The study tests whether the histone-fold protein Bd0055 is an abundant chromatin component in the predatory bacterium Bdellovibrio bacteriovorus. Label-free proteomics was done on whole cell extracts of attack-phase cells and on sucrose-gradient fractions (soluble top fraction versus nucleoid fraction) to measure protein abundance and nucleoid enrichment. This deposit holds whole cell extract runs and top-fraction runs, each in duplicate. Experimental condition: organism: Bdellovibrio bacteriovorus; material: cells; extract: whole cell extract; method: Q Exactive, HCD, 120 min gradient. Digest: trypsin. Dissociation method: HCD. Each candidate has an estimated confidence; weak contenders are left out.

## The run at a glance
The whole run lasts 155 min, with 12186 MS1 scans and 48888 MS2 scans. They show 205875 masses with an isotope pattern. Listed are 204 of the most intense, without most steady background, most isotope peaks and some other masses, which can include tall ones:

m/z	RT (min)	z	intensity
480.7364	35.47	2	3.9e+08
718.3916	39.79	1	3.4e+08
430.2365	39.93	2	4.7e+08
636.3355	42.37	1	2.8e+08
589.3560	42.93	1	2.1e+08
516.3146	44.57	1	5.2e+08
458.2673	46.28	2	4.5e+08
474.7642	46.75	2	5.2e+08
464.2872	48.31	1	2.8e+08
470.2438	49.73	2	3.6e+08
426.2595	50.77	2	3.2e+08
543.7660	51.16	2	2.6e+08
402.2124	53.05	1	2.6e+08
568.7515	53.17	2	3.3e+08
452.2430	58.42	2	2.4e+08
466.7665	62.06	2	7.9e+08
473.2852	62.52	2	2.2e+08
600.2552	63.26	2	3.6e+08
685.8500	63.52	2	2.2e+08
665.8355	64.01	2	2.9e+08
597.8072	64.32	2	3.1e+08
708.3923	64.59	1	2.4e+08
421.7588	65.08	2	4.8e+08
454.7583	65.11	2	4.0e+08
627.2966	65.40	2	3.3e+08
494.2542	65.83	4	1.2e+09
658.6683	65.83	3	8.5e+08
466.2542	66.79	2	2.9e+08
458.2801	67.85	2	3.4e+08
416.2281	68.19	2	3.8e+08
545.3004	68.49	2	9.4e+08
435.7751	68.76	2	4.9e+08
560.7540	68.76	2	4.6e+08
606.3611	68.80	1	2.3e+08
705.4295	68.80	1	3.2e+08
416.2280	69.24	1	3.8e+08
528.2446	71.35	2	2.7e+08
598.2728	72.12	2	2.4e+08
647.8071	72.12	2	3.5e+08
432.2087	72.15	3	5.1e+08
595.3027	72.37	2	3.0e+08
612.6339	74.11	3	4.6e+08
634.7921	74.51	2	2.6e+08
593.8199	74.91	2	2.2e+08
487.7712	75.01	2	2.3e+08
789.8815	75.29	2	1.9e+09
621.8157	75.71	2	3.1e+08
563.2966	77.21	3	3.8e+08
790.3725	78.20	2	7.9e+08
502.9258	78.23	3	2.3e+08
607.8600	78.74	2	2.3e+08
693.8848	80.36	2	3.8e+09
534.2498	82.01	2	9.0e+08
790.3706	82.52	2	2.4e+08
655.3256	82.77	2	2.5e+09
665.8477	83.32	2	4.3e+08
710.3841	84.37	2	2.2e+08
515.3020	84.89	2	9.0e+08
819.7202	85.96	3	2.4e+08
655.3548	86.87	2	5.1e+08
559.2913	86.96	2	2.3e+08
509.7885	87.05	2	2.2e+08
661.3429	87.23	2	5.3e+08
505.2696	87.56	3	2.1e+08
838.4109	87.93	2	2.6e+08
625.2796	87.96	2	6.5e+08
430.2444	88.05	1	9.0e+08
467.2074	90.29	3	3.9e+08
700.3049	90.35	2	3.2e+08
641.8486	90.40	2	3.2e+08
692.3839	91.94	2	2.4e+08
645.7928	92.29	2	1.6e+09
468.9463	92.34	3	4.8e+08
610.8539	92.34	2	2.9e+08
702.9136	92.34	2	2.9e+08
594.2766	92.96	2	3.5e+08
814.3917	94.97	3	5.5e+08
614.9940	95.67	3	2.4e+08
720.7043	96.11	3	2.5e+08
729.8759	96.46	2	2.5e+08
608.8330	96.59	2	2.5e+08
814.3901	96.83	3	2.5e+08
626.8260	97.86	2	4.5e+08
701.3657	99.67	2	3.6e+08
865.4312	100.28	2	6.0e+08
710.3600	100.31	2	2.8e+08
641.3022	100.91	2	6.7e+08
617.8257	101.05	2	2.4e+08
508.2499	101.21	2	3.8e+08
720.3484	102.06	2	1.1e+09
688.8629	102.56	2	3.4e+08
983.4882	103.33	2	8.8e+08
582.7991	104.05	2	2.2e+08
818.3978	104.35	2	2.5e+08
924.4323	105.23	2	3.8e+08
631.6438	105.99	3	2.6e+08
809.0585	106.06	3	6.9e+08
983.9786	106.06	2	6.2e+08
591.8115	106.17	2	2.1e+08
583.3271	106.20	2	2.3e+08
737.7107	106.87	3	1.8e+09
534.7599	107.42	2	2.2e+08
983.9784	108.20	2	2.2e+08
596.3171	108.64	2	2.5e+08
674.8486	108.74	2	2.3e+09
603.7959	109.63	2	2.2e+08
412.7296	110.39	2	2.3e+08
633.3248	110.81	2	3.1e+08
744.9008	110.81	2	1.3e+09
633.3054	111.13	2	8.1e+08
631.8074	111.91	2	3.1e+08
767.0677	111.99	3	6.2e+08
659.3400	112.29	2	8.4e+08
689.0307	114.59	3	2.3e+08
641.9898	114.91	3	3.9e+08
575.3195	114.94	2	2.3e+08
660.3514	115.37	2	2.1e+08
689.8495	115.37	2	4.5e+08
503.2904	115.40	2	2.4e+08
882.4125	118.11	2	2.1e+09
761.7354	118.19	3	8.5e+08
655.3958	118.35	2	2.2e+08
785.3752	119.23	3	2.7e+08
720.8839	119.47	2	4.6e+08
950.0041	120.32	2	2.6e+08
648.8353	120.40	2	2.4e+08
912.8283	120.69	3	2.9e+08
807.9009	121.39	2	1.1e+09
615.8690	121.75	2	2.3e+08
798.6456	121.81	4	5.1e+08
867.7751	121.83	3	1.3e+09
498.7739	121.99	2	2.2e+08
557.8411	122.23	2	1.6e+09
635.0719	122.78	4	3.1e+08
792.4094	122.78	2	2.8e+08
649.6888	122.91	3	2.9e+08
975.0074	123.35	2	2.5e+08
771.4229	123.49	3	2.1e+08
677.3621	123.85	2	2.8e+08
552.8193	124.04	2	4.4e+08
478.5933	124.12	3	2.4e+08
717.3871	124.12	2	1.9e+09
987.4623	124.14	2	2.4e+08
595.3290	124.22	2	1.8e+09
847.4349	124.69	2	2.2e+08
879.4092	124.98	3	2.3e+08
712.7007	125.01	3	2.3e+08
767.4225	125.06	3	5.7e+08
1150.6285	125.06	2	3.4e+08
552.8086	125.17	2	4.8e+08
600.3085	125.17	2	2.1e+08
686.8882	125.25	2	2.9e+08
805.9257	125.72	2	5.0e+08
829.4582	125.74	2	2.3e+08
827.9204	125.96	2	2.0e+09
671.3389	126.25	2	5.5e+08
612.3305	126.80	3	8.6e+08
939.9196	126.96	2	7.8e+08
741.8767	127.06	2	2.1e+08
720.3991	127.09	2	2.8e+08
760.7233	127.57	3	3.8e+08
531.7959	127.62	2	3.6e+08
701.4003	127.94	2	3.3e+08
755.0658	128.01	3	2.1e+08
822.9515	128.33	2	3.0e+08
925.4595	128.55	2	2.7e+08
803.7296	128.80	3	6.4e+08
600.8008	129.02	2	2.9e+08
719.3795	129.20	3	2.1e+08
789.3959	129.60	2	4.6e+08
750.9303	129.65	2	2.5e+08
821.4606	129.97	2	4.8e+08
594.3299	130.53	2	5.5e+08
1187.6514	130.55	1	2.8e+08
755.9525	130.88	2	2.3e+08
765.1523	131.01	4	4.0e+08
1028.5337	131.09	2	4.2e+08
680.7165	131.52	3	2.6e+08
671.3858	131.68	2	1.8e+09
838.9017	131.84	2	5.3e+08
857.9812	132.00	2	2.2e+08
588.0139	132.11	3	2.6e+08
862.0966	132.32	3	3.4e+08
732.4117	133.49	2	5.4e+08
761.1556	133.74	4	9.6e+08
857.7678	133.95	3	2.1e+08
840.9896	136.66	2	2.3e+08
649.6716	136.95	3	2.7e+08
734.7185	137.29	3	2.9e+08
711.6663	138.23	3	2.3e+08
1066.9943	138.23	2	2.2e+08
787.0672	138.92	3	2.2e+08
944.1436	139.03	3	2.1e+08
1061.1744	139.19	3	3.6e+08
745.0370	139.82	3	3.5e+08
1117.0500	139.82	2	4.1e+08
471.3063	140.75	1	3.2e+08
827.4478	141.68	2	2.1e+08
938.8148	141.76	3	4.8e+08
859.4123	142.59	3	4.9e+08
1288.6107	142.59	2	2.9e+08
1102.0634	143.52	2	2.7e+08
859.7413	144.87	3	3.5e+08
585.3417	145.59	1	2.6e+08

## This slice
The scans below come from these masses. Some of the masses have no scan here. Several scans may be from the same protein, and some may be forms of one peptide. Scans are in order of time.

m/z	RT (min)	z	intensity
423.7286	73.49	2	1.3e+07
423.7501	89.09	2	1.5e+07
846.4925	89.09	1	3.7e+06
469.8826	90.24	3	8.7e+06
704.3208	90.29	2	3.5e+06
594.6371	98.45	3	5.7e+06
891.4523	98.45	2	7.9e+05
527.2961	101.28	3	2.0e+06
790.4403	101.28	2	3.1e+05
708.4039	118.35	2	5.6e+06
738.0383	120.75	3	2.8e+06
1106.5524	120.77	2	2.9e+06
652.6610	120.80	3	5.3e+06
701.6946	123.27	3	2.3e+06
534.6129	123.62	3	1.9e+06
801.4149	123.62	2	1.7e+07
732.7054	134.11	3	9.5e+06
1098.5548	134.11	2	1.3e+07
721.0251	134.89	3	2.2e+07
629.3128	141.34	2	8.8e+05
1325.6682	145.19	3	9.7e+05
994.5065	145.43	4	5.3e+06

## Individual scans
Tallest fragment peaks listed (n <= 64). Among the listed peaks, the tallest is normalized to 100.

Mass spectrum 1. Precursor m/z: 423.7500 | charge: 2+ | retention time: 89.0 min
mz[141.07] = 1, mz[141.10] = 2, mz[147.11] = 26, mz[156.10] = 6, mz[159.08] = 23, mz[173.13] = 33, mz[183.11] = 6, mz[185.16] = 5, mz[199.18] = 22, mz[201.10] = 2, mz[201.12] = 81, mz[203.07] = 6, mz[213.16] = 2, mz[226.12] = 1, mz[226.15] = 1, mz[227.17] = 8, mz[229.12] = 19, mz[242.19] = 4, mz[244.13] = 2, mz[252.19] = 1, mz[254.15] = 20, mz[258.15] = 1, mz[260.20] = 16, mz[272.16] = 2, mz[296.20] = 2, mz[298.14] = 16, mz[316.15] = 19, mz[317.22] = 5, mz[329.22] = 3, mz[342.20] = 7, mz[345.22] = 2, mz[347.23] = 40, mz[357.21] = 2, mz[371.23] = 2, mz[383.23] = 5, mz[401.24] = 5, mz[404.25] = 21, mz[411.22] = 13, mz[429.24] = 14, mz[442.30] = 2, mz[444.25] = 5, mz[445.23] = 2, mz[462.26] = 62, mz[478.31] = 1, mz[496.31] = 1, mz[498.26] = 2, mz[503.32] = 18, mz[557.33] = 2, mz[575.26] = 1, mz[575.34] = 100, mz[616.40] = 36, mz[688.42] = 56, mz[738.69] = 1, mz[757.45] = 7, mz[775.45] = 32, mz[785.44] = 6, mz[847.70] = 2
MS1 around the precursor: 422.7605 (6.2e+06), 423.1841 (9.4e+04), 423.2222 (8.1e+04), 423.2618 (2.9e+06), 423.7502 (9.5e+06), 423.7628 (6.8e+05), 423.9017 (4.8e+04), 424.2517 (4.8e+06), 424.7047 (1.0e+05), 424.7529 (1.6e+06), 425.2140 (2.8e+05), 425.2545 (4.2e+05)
What each peak is: 147.11 (y1 +K) | 260.20 (y2 +L) | 347.23 (y3 +S) | 462.26 (y4 +D) | 575.34 (y5 +I) | 688.42 (y6 +L) | 775.45 (y7 +S) | 159.08 (b2 +AS) | 272.16 (b3 +L) | 242.19 (y2-H2O) | 329.22 (y3-H2O) | 444.25 (y4-H2O) | 445.23 (y4-NH3) | 557.33 (y5-H2O) | 757.45 (y7-H2O) | 141.07 (b2-H2O) | 254.15 (b3-H2O) | 173.13 (SL-CO internal) | 183.11 (SL-H2O internal) | 199.18 (LI-CO internal) | 201.12 (SL internal) | 203.07 (DS internal) | 227.17 (LI internal) | 229.12 (ID internal) | 298.14 (IDS-H2O internal) | 316.15 (IDS internal) | 342.20 (LID internal) | 429.24 (SLID internal)
Proposed peptides:
#1 ASLIDSLK [99%]

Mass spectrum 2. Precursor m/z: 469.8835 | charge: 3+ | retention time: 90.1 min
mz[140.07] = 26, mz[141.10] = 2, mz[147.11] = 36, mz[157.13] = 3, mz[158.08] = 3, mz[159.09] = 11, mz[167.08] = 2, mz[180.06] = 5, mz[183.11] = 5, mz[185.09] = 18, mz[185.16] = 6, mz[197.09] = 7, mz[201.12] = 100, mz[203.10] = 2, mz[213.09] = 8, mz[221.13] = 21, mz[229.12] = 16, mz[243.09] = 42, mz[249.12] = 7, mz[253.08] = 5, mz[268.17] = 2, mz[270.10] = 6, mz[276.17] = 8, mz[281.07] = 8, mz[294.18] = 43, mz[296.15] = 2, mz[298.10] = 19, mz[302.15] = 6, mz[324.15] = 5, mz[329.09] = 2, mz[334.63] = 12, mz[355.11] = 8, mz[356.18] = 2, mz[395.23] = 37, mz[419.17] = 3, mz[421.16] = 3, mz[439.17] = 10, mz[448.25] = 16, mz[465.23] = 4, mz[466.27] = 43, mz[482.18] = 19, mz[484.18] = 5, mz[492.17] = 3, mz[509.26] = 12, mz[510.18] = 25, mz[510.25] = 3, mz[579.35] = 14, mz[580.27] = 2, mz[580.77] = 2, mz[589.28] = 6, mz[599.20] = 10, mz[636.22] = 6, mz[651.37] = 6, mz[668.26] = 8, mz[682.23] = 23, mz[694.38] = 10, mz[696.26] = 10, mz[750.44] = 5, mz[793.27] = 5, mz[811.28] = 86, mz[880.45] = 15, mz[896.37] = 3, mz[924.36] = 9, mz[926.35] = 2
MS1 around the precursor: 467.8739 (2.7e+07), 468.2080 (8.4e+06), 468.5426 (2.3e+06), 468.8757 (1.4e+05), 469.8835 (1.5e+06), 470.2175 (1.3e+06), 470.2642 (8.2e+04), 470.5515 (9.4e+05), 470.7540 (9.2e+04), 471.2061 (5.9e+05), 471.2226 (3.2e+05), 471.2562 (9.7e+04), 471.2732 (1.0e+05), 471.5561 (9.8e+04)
What each peak is: 147.11 (y1 +K) | 294.18 (y2 +F) | 395.23 (y3 +T) | 466.27 (y4 +A) | 579.35 (y5 +L) | 694.38 (y6 +D) | 880.45 (y7 +W) | 509.26 (y8(2+) +H) | 589.28 (y9(2+) +C(+57.02)) | 276.17 (y2-H2O) | 448.25 (y4-H2O) | 580.27 (y9-H2O(2+)) | 580.77 (y9-NH3(2+)) | 213.09 (b2-H2O) | 510.18 (b4-H2O) | 696.26 (b5-H2O) | 811.28 (b6-H2O) | 924.36 (b7-H2O) | 203.10 (a2) | 201.12 (DL-CO internal) | 221.13 (TF-CO internal) | 229.12 (DL internal) | 249.12 (TF internal) | 270.10 (C(+57.02)H-CO internal) | 296.15 (HW-CO internal) | 298.10 (C(+57.02)H internal) | 324.15 (HW internal) | 439.17 (HWD internal) | 599.20 (C(+57.02)HWD internal) | 159.09 (imm W)
Proposed peptides:
#1 ETC(+57.02)HWDLATFK [99%]

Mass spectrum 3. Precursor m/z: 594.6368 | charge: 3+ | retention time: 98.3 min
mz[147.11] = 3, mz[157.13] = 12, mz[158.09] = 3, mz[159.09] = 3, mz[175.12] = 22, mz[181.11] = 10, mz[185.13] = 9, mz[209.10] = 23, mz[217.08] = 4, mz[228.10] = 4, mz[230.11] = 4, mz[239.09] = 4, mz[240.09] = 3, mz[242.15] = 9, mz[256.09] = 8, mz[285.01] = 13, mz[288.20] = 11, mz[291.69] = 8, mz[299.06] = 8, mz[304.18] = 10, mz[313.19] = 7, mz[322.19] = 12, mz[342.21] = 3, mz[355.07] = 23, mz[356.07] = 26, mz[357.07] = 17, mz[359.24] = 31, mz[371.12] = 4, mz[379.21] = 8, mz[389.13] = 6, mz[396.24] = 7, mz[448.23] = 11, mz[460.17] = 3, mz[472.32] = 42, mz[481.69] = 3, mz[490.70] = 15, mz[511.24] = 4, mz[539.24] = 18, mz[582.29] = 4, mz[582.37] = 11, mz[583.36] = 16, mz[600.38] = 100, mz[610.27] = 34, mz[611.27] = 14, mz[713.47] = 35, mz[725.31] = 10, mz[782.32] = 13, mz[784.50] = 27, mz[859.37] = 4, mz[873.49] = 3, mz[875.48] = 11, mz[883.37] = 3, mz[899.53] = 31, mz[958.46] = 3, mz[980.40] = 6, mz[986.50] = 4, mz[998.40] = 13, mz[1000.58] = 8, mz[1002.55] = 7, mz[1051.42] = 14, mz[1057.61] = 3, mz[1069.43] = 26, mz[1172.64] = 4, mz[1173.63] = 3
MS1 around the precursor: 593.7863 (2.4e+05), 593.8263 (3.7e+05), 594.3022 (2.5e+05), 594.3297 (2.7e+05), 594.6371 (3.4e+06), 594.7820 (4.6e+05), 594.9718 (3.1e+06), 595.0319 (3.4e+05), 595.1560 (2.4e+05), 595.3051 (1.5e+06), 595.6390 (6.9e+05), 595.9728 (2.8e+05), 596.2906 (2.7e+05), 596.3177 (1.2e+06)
What each peak is: 175.12 (y1 +R) | 288.20 (y2 +L) | 359.24 (y3 +A) | 472.32 (y4 +I) | 600.38 (y5 +Q) | 713.47 (y6 +I) | 784.50 (y7 +A) | 899.53 (y8 +D) | 1000.58 (y9 +T) | 1057.61 (y10 +G) | 1172.64 (y11 +N(+0.98)) | 209.10 (b2 +HA) | 322.19 (b3 +I) | 379.21 (b4 +G) | 539.24 (b5 +C(+57.02)) | 610.27 (b6 +A) | 725.31 (b7 +N(+0.98)) | 782.32 (b8 +G) | 883.37 (b9 +T) | 998.40 (b10 +D) | 1069.43 (b11 +A) | 158.09 (y1-NH3) | 342.21 (y3-NH3) | 583.36 (y5-NH3) | 304.18 (b3-H2O) | 980.40 (b10-H2O) | 490.70 (b10-H2O(2+)) | 1051.42 (b11-H2O) | 181.11 (a2) | 511.24 (a5) | 157.13 (AI-CO internal) | 185.13 (AI internal) | 217.08 (TD internal) | 242.15 (IQ internal) | 313.19 (AIQ internal) | 389.13 (N(+0.98)GTD internal)
Proposed peptides:
#1 HAIGC(+57.02)AN(+0.98)GTDAIQIALR [99%]

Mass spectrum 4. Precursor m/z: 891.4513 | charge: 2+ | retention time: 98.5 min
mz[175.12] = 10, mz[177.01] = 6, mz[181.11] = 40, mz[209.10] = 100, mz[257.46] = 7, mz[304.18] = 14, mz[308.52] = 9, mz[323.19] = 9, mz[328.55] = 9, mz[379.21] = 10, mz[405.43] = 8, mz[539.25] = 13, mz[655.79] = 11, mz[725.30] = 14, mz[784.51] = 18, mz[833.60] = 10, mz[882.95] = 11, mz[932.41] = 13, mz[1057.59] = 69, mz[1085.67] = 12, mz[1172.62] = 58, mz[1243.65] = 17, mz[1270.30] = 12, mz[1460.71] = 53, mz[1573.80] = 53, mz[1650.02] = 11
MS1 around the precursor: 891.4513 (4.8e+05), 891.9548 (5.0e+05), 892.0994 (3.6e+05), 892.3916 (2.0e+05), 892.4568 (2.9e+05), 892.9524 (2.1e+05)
Same neutral mass as scan 3, in a different charge state and at about the same time. The peaks in common include that scan's b2, b4, b5, b7, y1, y7, y10 and y11.
What each peak is: 175.12 (y1 +R) | 784.51 (y7) | 1057.59 (y10 +GTD) | 1172.62 (y11 +N(+0.98)) | 1243.65 (y12 +A) | 1460.71 (y14 +GC(+57.02)) | 1573.80 (y15 +I) | 209.10 (b2 +HA) | 379.21 (b4 +IG) | 539.25 (b5 +C(+57.02)) | 725.30 (b7 +AN(+0.98)) | 655.79 (b13(2+)) | 304.18 (b3-H2O) | 181.11 (a2) | 882.95 (prec-NH3(2+))
Proposed peptides:
#1 HAIGC(+57.02)AN(+0.98)GTDAIQIALR [99%]

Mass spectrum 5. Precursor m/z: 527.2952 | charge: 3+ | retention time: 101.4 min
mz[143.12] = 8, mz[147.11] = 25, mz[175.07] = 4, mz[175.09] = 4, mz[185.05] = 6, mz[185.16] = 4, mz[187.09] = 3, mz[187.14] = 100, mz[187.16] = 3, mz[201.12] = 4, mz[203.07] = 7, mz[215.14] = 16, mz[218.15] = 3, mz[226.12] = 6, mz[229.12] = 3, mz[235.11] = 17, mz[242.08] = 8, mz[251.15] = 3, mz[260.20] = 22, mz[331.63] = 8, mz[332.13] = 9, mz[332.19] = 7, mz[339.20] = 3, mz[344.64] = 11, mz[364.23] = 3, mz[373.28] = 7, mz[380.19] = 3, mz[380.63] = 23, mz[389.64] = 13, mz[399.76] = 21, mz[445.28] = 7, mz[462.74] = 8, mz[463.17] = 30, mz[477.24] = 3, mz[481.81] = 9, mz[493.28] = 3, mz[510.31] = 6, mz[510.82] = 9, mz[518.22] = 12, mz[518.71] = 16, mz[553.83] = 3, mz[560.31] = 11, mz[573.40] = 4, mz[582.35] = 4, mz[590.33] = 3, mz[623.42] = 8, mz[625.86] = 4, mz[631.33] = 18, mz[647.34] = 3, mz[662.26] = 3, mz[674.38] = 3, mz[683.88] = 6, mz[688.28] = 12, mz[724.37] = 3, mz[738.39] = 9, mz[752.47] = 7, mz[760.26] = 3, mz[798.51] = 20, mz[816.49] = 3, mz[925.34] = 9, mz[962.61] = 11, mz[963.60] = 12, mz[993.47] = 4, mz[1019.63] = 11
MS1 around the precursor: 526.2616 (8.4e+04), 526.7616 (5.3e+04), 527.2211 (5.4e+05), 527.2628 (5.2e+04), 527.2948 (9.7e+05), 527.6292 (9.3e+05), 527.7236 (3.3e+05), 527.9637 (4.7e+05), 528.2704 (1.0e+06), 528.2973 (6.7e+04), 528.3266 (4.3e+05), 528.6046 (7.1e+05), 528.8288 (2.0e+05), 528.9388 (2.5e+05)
What each peak is: 147.11 (y1 +K) | 260.20 (y2 +L) | 373.28 (y3 +I) | 187.14 (y3(2+)) | 623.42 (y5 +HL) | 752.47 (y6 +E) | 962.61 (y8 +PI) | 481.81 (y8(2+)) | 1019.63 (y9 +G) | 510.31 (y9(2+)) | 553.83 (y10(2+) +S) | 582.35 (y11(2+) +G) | 625.86 (y12(2+) +S) | 215.14 (b2 +TL) | 364.23 (HLI internal) | 380.19 (IEH internal) | 477.24 (PIEH internal) | 493.28 (IEHL internal) | 590.33 (PIEHL internal) | 963.60 (y8 M+1)
Proposed peptides:
#1 TLDSGSGPIEHLILK [99%]

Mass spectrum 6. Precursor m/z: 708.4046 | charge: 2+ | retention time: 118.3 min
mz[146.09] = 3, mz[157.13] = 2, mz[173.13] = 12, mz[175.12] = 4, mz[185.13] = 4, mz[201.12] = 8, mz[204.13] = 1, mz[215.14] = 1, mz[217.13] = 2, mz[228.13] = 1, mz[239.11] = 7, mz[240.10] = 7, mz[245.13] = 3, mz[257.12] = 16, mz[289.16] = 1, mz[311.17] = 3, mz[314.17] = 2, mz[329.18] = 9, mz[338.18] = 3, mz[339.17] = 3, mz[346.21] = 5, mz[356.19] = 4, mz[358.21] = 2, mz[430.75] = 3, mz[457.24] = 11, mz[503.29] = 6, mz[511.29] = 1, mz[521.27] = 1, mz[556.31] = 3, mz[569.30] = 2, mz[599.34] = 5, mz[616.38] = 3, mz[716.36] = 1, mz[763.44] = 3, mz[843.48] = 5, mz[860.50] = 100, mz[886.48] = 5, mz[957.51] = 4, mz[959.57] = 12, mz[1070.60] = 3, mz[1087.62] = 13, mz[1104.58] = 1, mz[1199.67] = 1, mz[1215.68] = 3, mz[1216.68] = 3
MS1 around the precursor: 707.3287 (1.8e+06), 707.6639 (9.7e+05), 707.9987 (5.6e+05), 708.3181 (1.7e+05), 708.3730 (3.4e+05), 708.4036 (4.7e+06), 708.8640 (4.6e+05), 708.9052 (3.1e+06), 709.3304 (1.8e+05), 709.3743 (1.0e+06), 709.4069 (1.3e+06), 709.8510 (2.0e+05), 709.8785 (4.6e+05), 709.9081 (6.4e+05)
What each peak is: 175.12 (y1 +R) | 289.16 (y2 +N) | 503.29 (y4 +TL) | 616.38 (y5 +I) | 763.44 (y6 +F) | 860.50 (y7 +P) | 430.75 (y7(2+)) | 959.57 (y8 +V) | 1087.62 (y9 +Q) | 1215.68 (y10 +Q) | 201.12 (b2 +SI) | 329.18 (b3 +Q) | 457.24 (b4 +Q) | 556.31 (b5 +V) | 843.48 (y7-NH3) | 1070.60 (y9-NH3) | 311.17 (b3-H2O) | 173.13 (a2) | 215.14 (IT internal) | 217.13 (PF-CO internal) | 228.13 (QV internal) | 245.13 (PF internal) | 257.12 (QQ internal) | 356.19 (QQV internal) | 358.21 (PFI internal) | 1216.68 (y10 M+1)
Proposed peptides:
#1 SIQQVPFITLNR [99%]
Probably mixed in: LAEFAGLFHDIGK, 2+, precursor 709.38. Ions: 185.13 (b2) | 204.13 (y2) | 314.17 (b3) | 569.30 (y5) | 886.48 (y8) | 1104.58 (y10)

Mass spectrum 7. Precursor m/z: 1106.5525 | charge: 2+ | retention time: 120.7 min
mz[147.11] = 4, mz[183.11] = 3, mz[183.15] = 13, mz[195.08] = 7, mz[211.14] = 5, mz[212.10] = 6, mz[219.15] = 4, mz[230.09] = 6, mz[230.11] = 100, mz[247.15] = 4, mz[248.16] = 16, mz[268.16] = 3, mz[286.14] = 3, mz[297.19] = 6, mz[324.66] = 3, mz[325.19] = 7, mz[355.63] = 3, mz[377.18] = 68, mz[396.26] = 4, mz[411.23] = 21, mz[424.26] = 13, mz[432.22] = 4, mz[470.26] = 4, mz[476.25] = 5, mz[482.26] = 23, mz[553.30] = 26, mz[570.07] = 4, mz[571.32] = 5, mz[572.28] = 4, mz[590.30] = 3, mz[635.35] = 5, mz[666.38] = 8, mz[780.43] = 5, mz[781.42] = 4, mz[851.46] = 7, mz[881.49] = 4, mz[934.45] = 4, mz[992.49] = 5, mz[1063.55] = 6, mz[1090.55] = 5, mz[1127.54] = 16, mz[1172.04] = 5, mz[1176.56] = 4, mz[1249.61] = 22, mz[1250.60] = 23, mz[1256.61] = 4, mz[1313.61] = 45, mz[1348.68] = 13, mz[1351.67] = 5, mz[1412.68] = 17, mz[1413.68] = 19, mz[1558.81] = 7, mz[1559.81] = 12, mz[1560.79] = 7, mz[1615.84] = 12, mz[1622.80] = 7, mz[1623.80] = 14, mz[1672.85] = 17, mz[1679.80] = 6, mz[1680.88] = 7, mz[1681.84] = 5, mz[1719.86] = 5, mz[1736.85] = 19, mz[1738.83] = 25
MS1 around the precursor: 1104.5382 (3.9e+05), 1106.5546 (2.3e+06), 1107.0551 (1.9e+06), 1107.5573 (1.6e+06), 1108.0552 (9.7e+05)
What each peak is: 147.11 (y1 +K) | 248.16 (y2 +T) | 411.23 (y3 +Y) | 482.26 (y4 +A) | 553.30 (y5 +A) | 666.38 (y6 +L) | 780.43 (y7 +N) | 851.46 (y8 +A) | 1127.54 (y10 +M(+15.99)E) | 1256.61 (y11 +E) | 1313.61 (y12 +G) | 1412.68 (y13 +V) | 1622.80 (y15 +PI) | 1736.85 (y17 +GG) | 230.11 (b2 +TQ) | 377.18 (b3 +F) | 476.25 (b4 +V) | 590.30 (b6 +GG) | 1063.55 (y10-CH4SO) | 1249.61 (y12-CH4SO) | 1348.68 (y13-CH4SO) | 1558.81 (y15-CH4SO) | 1615.84 (y16-CH4SO) | 1672.85 (y17-CH4SO) | 212.10 (b2-H2O) | 572.28 (b6-H2O) | 881.49 (b9-H2O) | 183.15 (PI-CO internal) | 211.14 (PI internal) | 219.15 (FV-CO internal) | 247.15 (FV internal) | 268.16 (GPI internal) | 286.14 (VGE internal) | 325.19 (GGPI internal) | 1413.68 (y13 M+1) | 1559.81 (y15-CH4SO M+1)
Proposed peptides:
#1 TQFVGGPIVGEM(+15.99)EANLAAYTK [99%]

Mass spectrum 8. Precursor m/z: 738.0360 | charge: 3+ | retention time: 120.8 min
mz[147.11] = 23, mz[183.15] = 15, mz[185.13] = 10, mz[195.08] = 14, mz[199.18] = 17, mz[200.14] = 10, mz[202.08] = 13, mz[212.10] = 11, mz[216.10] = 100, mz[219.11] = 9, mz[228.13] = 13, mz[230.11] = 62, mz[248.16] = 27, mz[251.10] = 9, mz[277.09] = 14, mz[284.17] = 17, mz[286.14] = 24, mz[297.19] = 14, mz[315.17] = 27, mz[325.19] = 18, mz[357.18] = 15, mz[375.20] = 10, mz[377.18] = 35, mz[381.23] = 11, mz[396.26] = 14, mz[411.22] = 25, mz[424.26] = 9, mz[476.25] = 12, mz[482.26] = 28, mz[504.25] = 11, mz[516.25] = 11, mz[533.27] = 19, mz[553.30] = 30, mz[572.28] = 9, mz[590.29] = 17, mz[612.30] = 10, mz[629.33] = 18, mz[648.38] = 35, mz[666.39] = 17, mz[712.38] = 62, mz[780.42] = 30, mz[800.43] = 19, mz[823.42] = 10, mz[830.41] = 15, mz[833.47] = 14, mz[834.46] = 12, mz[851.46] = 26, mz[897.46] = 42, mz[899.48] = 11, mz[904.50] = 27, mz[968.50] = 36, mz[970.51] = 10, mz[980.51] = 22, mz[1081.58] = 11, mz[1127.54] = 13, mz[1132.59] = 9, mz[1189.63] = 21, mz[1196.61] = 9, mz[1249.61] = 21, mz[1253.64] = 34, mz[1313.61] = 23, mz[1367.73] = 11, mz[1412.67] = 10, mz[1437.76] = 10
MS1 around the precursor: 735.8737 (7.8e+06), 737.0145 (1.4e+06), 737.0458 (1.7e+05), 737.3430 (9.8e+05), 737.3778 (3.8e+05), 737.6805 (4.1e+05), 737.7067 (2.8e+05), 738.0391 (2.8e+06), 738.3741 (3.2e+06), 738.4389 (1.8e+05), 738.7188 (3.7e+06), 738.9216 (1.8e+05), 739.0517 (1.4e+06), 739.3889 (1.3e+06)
Same neutral mass as scan 7, in a different charge state and at about the same time. Shared peaks include scan 7's y4, y5, y6, y7, y8, y10, y12 and y13.
What each peak is: 147.11 (y1 +K) | 248.16 (y2 +T) | 411.22 (y3 +Y) | 482.26 (y4 +A) | 553.30 (y5 +A) | 666.39 (y6 +L) | 780.42 (y7 +N) | 851.46 (y8 +A) | 980.51 (y9 +E) | 1127.54 (y10 +M(+15.99)) | 1313.61 (y12 +GE) | 1412.67 (y13 +V) | 230.11 (b2 +TQ) | 377.18 (b3 +F) | 476.25 (b4 +V) | 533.27 (b5 +G) | 590.29 (b6 +G) | 800.43 (b8 +PI) | 1249.61 (y12-CH4SO) | 212.10 (b2-H2O) | 516.25 (b5-NH3) | 572.28 (b6-H2O) | 185.13 (LA internal) | 200.14 (NL-CO internal) | 228.13 (NL internal) | 277.09 (EM(+15.99) internal) | 286.14 (VGE internal) | 325.19 (GGPI internal) | 375.20 (QFV internal)
Proposed peptides:
#1 TQFVGGPIVGEM(+15.99)EANLAAYTK [99%]

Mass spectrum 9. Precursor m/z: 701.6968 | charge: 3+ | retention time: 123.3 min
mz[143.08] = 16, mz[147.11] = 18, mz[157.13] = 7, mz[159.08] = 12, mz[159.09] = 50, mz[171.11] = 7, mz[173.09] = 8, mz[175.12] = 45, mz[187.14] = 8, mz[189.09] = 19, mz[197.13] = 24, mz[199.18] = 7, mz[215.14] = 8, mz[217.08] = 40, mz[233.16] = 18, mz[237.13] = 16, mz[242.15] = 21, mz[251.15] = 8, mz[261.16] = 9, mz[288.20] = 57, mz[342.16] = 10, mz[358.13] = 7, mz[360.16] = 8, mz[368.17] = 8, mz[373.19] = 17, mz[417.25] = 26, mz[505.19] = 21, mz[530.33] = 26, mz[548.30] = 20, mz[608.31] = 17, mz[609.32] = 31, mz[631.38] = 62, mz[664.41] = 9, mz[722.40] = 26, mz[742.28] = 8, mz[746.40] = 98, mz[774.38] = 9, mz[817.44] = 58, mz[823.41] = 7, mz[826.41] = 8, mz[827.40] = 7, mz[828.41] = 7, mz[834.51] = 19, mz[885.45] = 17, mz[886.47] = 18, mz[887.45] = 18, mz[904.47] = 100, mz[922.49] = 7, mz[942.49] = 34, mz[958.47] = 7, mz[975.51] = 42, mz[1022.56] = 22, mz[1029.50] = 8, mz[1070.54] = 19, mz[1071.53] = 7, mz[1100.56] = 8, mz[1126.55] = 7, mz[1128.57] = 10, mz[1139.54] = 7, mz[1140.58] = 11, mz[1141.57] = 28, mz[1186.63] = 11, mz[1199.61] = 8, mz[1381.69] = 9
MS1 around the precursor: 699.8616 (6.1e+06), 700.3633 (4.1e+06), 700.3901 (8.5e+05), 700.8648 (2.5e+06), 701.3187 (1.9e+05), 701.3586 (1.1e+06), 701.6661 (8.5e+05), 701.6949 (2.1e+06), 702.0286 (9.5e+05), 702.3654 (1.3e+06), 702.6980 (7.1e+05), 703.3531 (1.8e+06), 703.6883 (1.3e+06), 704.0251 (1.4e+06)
What each peak is: 175.12 (y1 +R) | 288.20 (y2 +I) | 417.25 (y3 +E) | 530.33 (y4 +L) | 631.38 (y5 +T) | 746.40 (y6 +D) | 817.44 (y7 +A) | 904.47 (y8 +S) | 975.51 (y9 +A) | 143.08 (b2 +AA) | 242.15 (b3 +V) | 373.19 (b4 +M) | 609.32 (b6 +VH) | 722.40 (b7 +L) | 942.49 (b9 +YG) | 1128.57 (b10 +W) | 1199.61 (b11 +A) | 887.45 (y8-NH3) | 159.08 (AS internal) | 171.11 (AV internal) | 187.14 (TL-CO internal) | 189.09 (DT-CO internal) | 197.13 (TL-H2O internal) | 215.14 (TL internal) | 217.08 (DT internal) | 237.13 (VH internal) | 251.15 (HL internal) | 159.09 (imm W)
Proposed peptides:
#1 AAVMVHLYGWASADTLEIR [99%]

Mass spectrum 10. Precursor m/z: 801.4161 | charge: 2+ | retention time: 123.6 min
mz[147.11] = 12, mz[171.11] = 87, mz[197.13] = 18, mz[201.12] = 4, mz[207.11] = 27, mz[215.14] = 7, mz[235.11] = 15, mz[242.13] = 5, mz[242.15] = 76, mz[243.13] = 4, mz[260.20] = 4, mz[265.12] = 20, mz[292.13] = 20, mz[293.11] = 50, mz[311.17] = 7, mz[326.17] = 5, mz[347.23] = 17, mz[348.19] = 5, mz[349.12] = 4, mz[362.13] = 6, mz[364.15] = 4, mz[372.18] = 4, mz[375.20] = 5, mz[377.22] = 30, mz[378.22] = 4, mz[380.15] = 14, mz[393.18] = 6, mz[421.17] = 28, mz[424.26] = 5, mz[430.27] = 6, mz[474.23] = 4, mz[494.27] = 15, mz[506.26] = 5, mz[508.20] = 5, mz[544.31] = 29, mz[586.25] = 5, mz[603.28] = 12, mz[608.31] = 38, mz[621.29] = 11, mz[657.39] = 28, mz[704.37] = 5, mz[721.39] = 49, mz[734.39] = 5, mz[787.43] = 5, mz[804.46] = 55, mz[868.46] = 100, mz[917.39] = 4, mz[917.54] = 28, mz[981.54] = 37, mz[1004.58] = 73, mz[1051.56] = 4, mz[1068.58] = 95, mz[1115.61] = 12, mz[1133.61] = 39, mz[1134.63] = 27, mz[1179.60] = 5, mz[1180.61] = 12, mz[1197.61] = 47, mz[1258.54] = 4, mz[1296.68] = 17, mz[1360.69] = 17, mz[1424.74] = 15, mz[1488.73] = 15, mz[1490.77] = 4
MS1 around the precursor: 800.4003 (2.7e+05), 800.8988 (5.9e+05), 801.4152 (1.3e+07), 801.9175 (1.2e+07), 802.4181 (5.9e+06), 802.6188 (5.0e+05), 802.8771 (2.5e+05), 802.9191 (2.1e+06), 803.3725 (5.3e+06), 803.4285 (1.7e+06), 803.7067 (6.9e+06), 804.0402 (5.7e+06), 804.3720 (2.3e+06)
What each peak is: 147.11 (y1 +K) | 260.20 (y2 +L) | 347.23 (y3 +S) | 494.27 (y4 +M(+15.99)) | 608.31 (y5 +N) | 721.39 (y6 +L) | 868.46 (y7 +F) | 981.54 (y8 +L) | 1068.58 (y9 +S) | 1197.61 (y10 +E) | 1360.69 (y11 +Y) | 1488.73 (y13 +GA) | 171.11 (b2 +IG) | 242.15 (b3 +A) | 621.29 (b6 +YES) | 430.27 (y4-CH4SO) | 544.31 (y5-CH4SO) | 657.39 (y6-CH4SO) | 704.37 (y6-NH3) | 804.46 (y7-CH4SO) | 917.54 (y8-CH4SO) | 1004.58 (y9-CH4SO) | 1051.56 (y9-NH3) | 1179.60 (y10-H2O) | 1296.68 (y11-CH4SO) | 1424.74 (y13-CH4SO) | 603.28 (b6-H2O) | 201.12 (SL internal) | 207.11 (AY-CO internal) | 235.11 (AY internal) | 265.12 (YE-CO internal) | 292.13 (GAY internal) | 293.11 (YE internal) | 348.19 (SLF internal) | 349.12 (NM(+15.99)S internal) | 362.13 (YES-H2O internal) | 364.15 (AYE internal) | 375.20 (FLN internal) | 380.15 (YES internal) | 421.17 (GAYE internal)
Proposed peptides:
#1 IGAYESLFLNM(+15.99)SLK [99%]

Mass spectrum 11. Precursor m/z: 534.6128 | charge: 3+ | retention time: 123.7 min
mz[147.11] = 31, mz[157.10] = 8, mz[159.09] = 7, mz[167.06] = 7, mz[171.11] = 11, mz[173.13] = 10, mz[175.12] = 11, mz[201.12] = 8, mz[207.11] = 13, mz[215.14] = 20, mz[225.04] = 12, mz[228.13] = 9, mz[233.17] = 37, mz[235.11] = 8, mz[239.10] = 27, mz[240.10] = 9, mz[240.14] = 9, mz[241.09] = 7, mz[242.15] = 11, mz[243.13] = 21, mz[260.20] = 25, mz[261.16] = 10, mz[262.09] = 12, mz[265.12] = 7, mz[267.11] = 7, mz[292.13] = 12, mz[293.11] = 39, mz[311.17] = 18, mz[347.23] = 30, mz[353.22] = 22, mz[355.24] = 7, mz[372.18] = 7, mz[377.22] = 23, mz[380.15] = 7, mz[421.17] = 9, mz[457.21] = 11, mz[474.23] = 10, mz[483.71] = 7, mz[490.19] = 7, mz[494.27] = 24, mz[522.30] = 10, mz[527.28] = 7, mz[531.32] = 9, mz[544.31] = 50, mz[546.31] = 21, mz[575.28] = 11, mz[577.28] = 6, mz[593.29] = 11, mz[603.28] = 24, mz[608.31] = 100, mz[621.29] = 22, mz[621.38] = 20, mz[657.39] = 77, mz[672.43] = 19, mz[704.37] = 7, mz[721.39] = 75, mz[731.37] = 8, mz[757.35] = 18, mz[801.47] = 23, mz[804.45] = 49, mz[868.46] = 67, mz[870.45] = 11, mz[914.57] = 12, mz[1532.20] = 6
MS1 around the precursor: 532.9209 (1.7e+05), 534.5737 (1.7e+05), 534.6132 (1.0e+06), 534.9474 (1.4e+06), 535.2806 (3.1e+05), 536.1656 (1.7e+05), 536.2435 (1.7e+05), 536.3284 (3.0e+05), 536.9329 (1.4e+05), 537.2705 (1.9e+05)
Same neutral mass as scan 10, at another charge and at about the same time. Recurring here: that scan's b6, y1, y2, y3, y4, y5, y6 and y7.
What each peak is: 147.11 (y1 +K) | 260.20 (y2 +L) | 347.23 (y3 +S) | 494.27 (y4 +M(+15.99)) | 608.31 (y5 +N) | 721.39 (y6 +L) | 868.46 (y7 +F) | 171.11 (b2 +IG) | 242.15 (b3 +A) | 621.29 (b6 +YES) | 544.31 (y5-CH4SO) | 657.39 (y6-CH4SO) | 704.37 (y6-NH3) | 603.28 (b6-H2O) | 593.29 (a6) | 292.13 (GAY internal) | 380.15 (YES internal) | 421.17 (GAYE internal)
Proposed peptides:
#1 IGAYESLFLNM(+15.99)SLK [99%]

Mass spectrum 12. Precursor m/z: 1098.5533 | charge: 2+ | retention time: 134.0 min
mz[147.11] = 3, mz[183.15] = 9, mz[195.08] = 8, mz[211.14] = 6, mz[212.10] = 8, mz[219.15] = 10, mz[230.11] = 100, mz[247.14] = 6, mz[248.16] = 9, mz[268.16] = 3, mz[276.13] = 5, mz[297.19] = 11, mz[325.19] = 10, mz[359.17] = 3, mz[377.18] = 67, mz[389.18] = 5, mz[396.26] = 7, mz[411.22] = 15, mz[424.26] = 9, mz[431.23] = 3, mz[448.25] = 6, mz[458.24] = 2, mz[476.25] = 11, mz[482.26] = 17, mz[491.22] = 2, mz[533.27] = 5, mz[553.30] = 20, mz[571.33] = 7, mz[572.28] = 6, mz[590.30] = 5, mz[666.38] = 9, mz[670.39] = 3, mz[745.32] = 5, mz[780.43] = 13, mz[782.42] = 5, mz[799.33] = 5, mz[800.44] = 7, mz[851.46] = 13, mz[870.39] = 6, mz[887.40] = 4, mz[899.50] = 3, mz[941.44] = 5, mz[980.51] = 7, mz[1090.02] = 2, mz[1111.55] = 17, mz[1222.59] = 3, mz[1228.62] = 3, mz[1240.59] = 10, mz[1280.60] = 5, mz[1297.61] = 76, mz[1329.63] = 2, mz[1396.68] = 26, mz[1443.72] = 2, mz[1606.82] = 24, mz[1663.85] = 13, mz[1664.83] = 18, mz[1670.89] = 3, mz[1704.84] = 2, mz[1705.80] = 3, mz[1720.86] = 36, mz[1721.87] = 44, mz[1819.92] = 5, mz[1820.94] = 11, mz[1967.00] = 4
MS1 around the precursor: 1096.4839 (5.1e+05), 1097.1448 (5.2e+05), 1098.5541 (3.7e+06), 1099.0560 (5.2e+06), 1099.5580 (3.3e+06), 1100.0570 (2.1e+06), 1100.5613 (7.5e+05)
Relative to scan 8, the neutral mass is about 15.99 Da lighter. Recurring here: that scan's y2, y3, y4, y5, y6, y7, y8 and y9. Shifted by that mass: that scan's y10 to 1111.55, y12 to 1297.61, y13 to 1396.68.
What each peak is: 147.11 (y1 +K) | 248.16 (y2 +T) | 411.22 (y3 +Y) | 482.26 (y4 +A) | 553.30 (y5 +A) | 666.38 (y6 +L) | 780.43 (y7 +N) | 851.46 (y8 +A) | 980.51 (y9 +E) | 1111.55 (y10 +M) | 1240.59 (y11 +E) | 1297.61 (y12 +G) | 1396.68 (y13 +V) | 1606.82 (y15 +PI) | 1663.85 (y16 +G) | 1720.86 (y17 +G) | 1819.92 (y18 +V) | 1967.00 (y19 +F) | 230.11 (b2 +TQ) | 377.18 (b3 +F) | 476.25 (b4 +V) | 533.27 (b5 +G) | 590.30 (b6 +G) | 800.44 (b8 +PI) | 899.50 (b9 +V) | 1222.59 (y11-H2O) | 1280.60 (y12-NH3) | 212.10 (b2-H2O) | 359.17 (b3-H2O) | 458.24 (b4-H2O) | 572.28 (b6-H2O) | 782.42 (b8-H2O) | 448.25 (a4) | 183.15 (PI-CO internal) | 211.14 (PI internal) | 219.15 (FV-CO internal) | 247.14 (FV internal) | 268.16 (GPI internal) | 276.13 (QF internal) | 325.19 (GGPI internal) | 1721.87 (y17 M+1)
Proposed peptides:
#1 TQFVGGPIVGEMEANLAAYTK [99%]

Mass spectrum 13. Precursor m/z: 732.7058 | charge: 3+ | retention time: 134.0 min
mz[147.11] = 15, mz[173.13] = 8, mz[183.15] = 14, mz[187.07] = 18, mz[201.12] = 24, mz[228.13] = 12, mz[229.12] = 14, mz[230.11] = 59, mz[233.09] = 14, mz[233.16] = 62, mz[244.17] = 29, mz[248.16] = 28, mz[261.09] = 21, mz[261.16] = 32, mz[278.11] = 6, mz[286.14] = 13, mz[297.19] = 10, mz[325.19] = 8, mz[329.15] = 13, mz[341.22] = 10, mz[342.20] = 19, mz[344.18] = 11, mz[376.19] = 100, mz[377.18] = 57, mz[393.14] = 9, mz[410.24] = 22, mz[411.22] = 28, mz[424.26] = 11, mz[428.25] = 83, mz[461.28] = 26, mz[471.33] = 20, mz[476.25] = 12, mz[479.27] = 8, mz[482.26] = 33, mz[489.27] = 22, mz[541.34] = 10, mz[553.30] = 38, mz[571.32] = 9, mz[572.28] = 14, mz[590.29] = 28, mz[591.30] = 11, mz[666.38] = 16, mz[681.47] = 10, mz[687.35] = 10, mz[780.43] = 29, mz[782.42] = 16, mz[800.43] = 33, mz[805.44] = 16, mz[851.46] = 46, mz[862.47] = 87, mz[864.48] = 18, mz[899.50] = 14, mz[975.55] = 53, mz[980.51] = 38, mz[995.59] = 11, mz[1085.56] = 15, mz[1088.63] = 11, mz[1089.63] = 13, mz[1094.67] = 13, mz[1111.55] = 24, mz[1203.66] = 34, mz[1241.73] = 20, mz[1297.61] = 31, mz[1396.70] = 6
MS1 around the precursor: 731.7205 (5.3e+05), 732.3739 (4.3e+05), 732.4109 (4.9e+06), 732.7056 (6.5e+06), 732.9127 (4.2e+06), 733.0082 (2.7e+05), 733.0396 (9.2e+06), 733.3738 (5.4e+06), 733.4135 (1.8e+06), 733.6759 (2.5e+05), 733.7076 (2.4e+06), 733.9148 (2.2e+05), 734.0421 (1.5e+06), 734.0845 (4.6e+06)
Same neutral mass as scan 12, in a different charge state and at about the same time. Recurring here: that scan's y5, y6, y7, y8, y9, y10, y12 and y13.
What each peak is: 147.11 (y1 +K) | 248.16 (y2 +T) | 411.22 (y3 +Y) | 482.26 (y4 +A) | 553.30 (y5 +A) | 666.38 (y6 +L) | 780.43 (y7 +N) | 851.46 (y8 +A) | 980.51 (y9 +E) | 1111.55 (y10 +M) | 1297.61 (y12 +GE) | 1396.70 (y13 +V) | 230.11 (b2 +TQ) | 377.18 (b3 +F) | 476.25 (b4 +V) | 590.29 (b6 +GG) | 687.35 (b7 +P) | 800.43 (b8 +I) | 899.50 (b9 +V) | 1085.56 (b11 +GE) | 325.19 (y6-NH3(2+)) | 572.28 (b6-H2O) | 782.42 (b8-H2O) | 286.14 (VGE internal)
Proposed peptides:
#1 TQFVGGPIVGEMEANLAAYTK [99%]
Probably mixed in: FLDILGTYIPSPK, 2+, precursor 732.41. Ions: 244.17 (y2) | 261.16 (b2) | 376.19 (b3) | 428.25 (y4) | 489.27 (b4) | 541.34 (y5) | 805.44 (y7) | 862.47 (y8) | 975.55 (y9) | 1088.63 (y10) | 1203.66 (y11)

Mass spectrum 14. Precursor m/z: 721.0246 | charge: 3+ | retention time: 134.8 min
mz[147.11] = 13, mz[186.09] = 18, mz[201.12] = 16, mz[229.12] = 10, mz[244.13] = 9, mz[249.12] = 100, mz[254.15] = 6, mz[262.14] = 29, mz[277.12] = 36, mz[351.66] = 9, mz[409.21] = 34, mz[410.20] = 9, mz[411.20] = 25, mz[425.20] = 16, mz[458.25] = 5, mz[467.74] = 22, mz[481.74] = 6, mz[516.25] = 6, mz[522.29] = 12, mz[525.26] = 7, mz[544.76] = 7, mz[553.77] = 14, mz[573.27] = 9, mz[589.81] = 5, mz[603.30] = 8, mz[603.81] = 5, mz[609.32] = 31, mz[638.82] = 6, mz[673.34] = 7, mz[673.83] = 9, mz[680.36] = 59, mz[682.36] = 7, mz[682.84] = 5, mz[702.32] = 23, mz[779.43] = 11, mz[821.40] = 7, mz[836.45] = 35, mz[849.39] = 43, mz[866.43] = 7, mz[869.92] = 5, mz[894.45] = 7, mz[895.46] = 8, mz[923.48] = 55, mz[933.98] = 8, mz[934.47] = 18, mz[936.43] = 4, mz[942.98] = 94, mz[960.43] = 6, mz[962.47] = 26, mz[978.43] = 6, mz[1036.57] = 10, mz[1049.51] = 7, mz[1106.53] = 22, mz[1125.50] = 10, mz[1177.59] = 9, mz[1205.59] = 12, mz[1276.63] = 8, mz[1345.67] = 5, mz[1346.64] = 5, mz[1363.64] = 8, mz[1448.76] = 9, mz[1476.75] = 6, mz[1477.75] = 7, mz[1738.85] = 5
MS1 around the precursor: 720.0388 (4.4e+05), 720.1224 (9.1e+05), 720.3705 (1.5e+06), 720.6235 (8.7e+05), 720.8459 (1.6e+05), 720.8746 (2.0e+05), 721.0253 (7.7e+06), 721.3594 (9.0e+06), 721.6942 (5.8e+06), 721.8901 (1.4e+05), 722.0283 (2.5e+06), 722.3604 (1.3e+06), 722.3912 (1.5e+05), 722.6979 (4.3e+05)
What each peak is: 147.11 (y1 +K) | 262.14 (y2 +D) | 409.21 (y3 +F) | 522.29 (y4 +L) | 609.32 (y5 +S) | 680.36 (y6 +A) | 779.43 (y7 +V) | 836.45 (y8 +G) | 923.48 (y9 +S) | 1036.57 (y10 +L) | 894.45 (y16(2+)) | 942.98 (y17(2+) +P) | 277.12 (b2 +FE) | 849.39 (b7) | 425.20 (b7(2+)) | 978.43 (b8 +E) | 1125.50 (b9 +F) | 244.13 (y2-H2O) | 934.47 (y17-NH3(2+)) | 960.43 (b8-H2O) | 249.12 (a2) | 821.40 (a7) | 201.12 (LS internal) | 458.25 (PGFR internal) | 573.27 (PGFRD internal) | 702.32 (PGFRDE internal)
Proposed peptides:
#1 FEPGFRDEFLSGVASLFDK [99%]

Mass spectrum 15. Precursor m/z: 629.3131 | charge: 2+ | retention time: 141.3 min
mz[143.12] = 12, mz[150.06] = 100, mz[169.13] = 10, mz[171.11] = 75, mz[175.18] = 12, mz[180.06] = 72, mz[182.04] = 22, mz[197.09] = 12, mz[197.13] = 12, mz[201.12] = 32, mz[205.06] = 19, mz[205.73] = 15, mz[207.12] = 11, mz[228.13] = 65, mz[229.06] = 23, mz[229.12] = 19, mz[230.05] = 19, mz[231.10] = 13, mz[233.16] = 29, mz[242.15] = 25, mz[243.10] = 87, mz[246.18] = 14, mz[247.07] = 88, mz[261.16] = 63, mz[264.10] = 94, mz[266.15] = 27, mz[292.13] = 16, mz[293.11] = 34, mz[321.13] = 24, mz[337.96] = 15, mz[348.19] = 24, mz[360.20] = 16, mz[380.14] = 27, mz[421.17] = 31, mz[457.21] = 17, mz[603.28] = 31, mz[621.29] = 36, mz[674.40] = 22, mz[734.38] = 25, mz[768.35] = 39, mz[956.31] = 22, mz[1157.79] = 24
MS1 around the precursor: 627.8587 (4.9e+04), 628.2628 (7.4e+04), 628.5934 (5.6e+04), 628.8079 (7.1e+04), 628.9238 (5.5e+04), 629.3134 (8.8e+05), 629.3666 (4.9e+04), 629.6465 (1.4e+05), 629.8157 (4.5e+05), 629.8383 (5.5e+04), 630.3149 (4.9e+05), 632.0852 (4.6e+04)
Against scan 11, this peptide measures about 344.20 Da lighter. Shared peaks include that scan's b2, b3 and b6. Moved by the same mass: that scan's y4 to 150.06 (y1 here), y5 to 264.10 (y2 here).
What each peak is: 150.06 (y1 +M) | 264.10 (y2 +N) | 171.11 (b2 +IG) | 242.15 (b3 +A) | 621.29 (b6 +YES) | 734.38 (b7 +L) | 247.07 (y2-NH3) | 603.28 (b6-H2O) | 143.12 (a2) | 292.13 (GAY internal) | 348.19 (SLF internal) | 380.14 (YES internal) | 421.17 (GAYE internal)
Proposed peptides:
#1 IGAYESLFLNM [99%]

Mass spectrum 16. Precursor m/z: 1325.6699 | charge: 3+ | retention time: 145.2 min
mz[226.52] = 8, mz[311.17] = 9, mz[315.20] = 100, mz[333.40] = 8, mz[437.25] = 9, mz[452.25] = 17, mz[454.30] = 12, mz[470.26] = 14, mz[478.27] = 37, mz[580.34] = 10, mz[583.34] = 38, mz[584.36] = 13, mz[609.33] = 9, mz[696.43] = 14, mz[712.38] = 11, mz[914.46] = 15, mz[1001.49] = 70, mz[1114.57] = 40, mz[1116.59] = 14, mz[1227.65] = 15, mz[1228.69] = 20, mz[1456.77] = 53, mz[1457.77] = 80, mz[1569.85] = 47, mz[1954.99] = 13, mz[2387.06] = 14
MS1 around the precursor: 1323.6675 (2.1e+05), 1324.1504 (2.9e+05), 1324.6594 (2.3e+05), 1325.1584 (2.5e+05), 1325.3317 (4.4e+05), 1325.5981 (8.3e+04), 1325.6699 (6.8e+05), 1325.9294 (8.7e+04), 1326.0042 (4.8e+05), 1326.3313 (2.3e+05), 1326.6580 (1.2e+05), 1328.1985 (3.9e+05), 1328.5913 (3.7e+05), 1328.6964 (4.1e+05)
What each peak is: 315.20 (y3 +PAK) | 478.27 (y4 +Y) | 712.38 (y6 +SF) | 914.46 (y8 +TT) | 1001.49 (y9 +S) | 1114.57 (y10 +I) | 1227.65 (y11 +L) | 1456.77 (y14 +GTA) | 1569.85 (y15 +L) | 470.26 (b5) | 583.34 (b6 +L) | 696.43 (b7 +I) | 452.25 (b5-H2O) | 1457.77 (y14 M+1)
Proposed peptides:
#1 EAGVLLIEDGAQC(+57.02)FGTEIDGQSILGTALISTTSFYPAK with an M+2 precursor [90%]

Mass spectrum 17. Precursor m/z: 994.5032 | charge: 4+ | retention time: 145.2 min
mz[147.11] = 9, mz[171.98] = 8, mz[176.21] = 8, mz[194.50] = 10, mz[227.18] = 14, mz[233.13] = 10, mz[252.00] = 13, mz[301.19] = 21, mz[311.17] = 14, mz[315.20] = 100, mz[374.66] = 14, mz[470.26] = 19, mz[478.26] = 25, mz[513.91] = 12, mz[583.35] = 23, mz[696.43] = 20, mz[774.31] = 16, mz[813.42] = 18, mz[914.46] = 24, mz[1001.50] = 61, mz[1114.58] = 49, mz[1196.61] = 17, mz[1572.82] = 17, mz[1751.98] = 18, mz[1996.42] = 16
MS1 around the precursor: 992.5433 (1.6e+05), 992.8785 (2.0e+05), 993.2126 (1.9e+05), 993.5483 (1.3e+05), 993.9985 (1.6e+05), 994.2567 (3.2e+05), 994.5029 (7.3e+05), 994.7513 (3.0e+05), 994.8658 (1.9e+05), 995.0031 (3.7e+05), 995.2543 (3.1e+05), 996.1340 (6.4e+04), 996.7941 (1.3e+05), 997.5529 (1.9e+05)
What each peak is: 147.11 (y1 +K) | 315.20 (y3 +PA) | 478.26 (y4 +Y) | 813.42 (y7 +TSF) | 914.46 (y8 +T) | 1001.50 (y9 +S) | 1114.58 (y10 +I) | 470.26 (b5) | 583.35 (b6 +L) | 696.43 (b7 +I) | 1196.61 (b12) | 1751.98 (y17-H2O) | 227.18 (LL internal)
Proposed peptides:
#1 EAGVLLIEDGAQC(+57.02)FGTEIDGQSILGTALISTTSFYPAK with an M+2 precursor [90%]

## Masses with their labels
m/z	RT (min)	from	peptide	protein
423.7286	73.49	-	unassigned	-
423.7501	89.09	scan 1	ASLIDSLK	DegT/DnrJ/EryC1/StrS family protein (Q6MKX5)
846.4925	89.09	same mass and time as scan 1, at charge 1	ASLIDSLK	DegT/DnrJ/EryC1/StrS family protein (Q6MKX5)
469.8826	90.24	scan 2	ETC(+57.02)HWDLATFK	DegT/DnrJ/EryC1/StrS family protein (Q6MKX5)
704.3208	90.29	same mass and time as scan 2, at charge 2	ETC(+57.02)HWDLATFK	DegT/DnrJ/EryC1/StrS family protein (Q6MKX5)
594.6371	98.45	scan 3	HAIGC(+57.02)AN(+0.98)GTDAIQIALR	DegT/DnrJ/EryC1/StrS family protein (Q6MKX5)
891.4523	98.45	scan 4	HAIGC(+57.02)AN(+0.98)GTDAIQIALR	DegT/DnrJ/EryC1/StrS family protein (Q6MKX5)
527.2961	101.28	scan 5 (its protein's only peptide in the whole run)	TLDSGSGPIEHLILK	Uncharacterized protein (Q6MLH2) (rests on one peptide)
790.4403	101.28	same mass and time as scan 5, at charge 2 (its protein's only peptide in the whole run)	TLDSGSGPIEHLILK	Uncharacterized protein (Q6MLH2) (rests on one peptide)
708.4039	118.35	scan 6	SIQQVPFITLNR	DegT/DnrJ/EryC1/StrS family protein (Q6MKX5)
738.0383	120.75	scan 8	TQFVGGPIVGEM(+15.99)EANLAAYTK	DegT/DnrJ/EryC1/StrS family protein (Q6MKX5)
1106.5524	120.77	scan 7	TQFVGGPIVGEM(+15.99)EANLAAYTK	DegT/DnrJ/EryC1/StrS family protein (Q6MKX5)
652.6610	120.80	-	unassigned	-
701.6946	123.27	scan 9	AAVMVHLYGWASADTLEIR	DegT/DnrJ/EryC1/StrS family protein (Q6MKX5)
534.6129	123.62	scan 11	IGAYESLFLNM(+15.99)SLK	DegT/DnrJ/EryC1/StrS family protein (Q6MKX5)
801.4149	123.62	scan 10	IGAYESLFLNM(+15.99)SLK	DegT/DnrJ/EryC1/StrS family protein (Q6MKX5)
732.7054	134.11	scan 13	TQFVGGPIVGEMEANLAAYTK	DegT/DnrJ/EryC1/StrS family protein (Q6MKX5)
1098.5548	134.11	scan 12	TQFVGGPIVGEMEANLAAYTK	DegT/DnrJ/EryC1/StrS family protein (Q6MKX5)
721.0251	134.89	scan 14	FEPGFRDEFLSGVASLFDK	DegT/DnrJ/EryC1/StrS family protein (Q6MKX5)
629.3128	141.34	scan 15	IGAYESLFLNM	DegT/DnrJ/EryC1/StrS family protein (Q6MKX5)
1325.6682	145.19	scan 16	EAGVLLIEDGAQC(+57.02)FGTEIDGQSILGTALISTTSFYPAK with an M+2 precursor	DegT/DnrJ/EryC1/StrS family protein (Q6MKX5)
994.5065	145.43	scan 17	EAGVLLIEDGAQC(+57.02)FGTEIDGQSILGTALISTTSFYPAK with an M+2 precursor	DegT/DnrJ/EryC1/StrS family protein (Q6MKX5)

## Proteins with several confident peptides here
- Scans 1, 2, 3, 4, 6, 7, 8, 9, 10, 11, 12, 13, 14, 15, 16 and 17: 10 peptides of DegT/DnrJ/EryC1/StrS family protein (Bd2251, Q6MKX5). These scans cover residues 25-76, 79-95, 134-144, 154-172, 177-214, 259-272 and 323-330 of its 395 residues.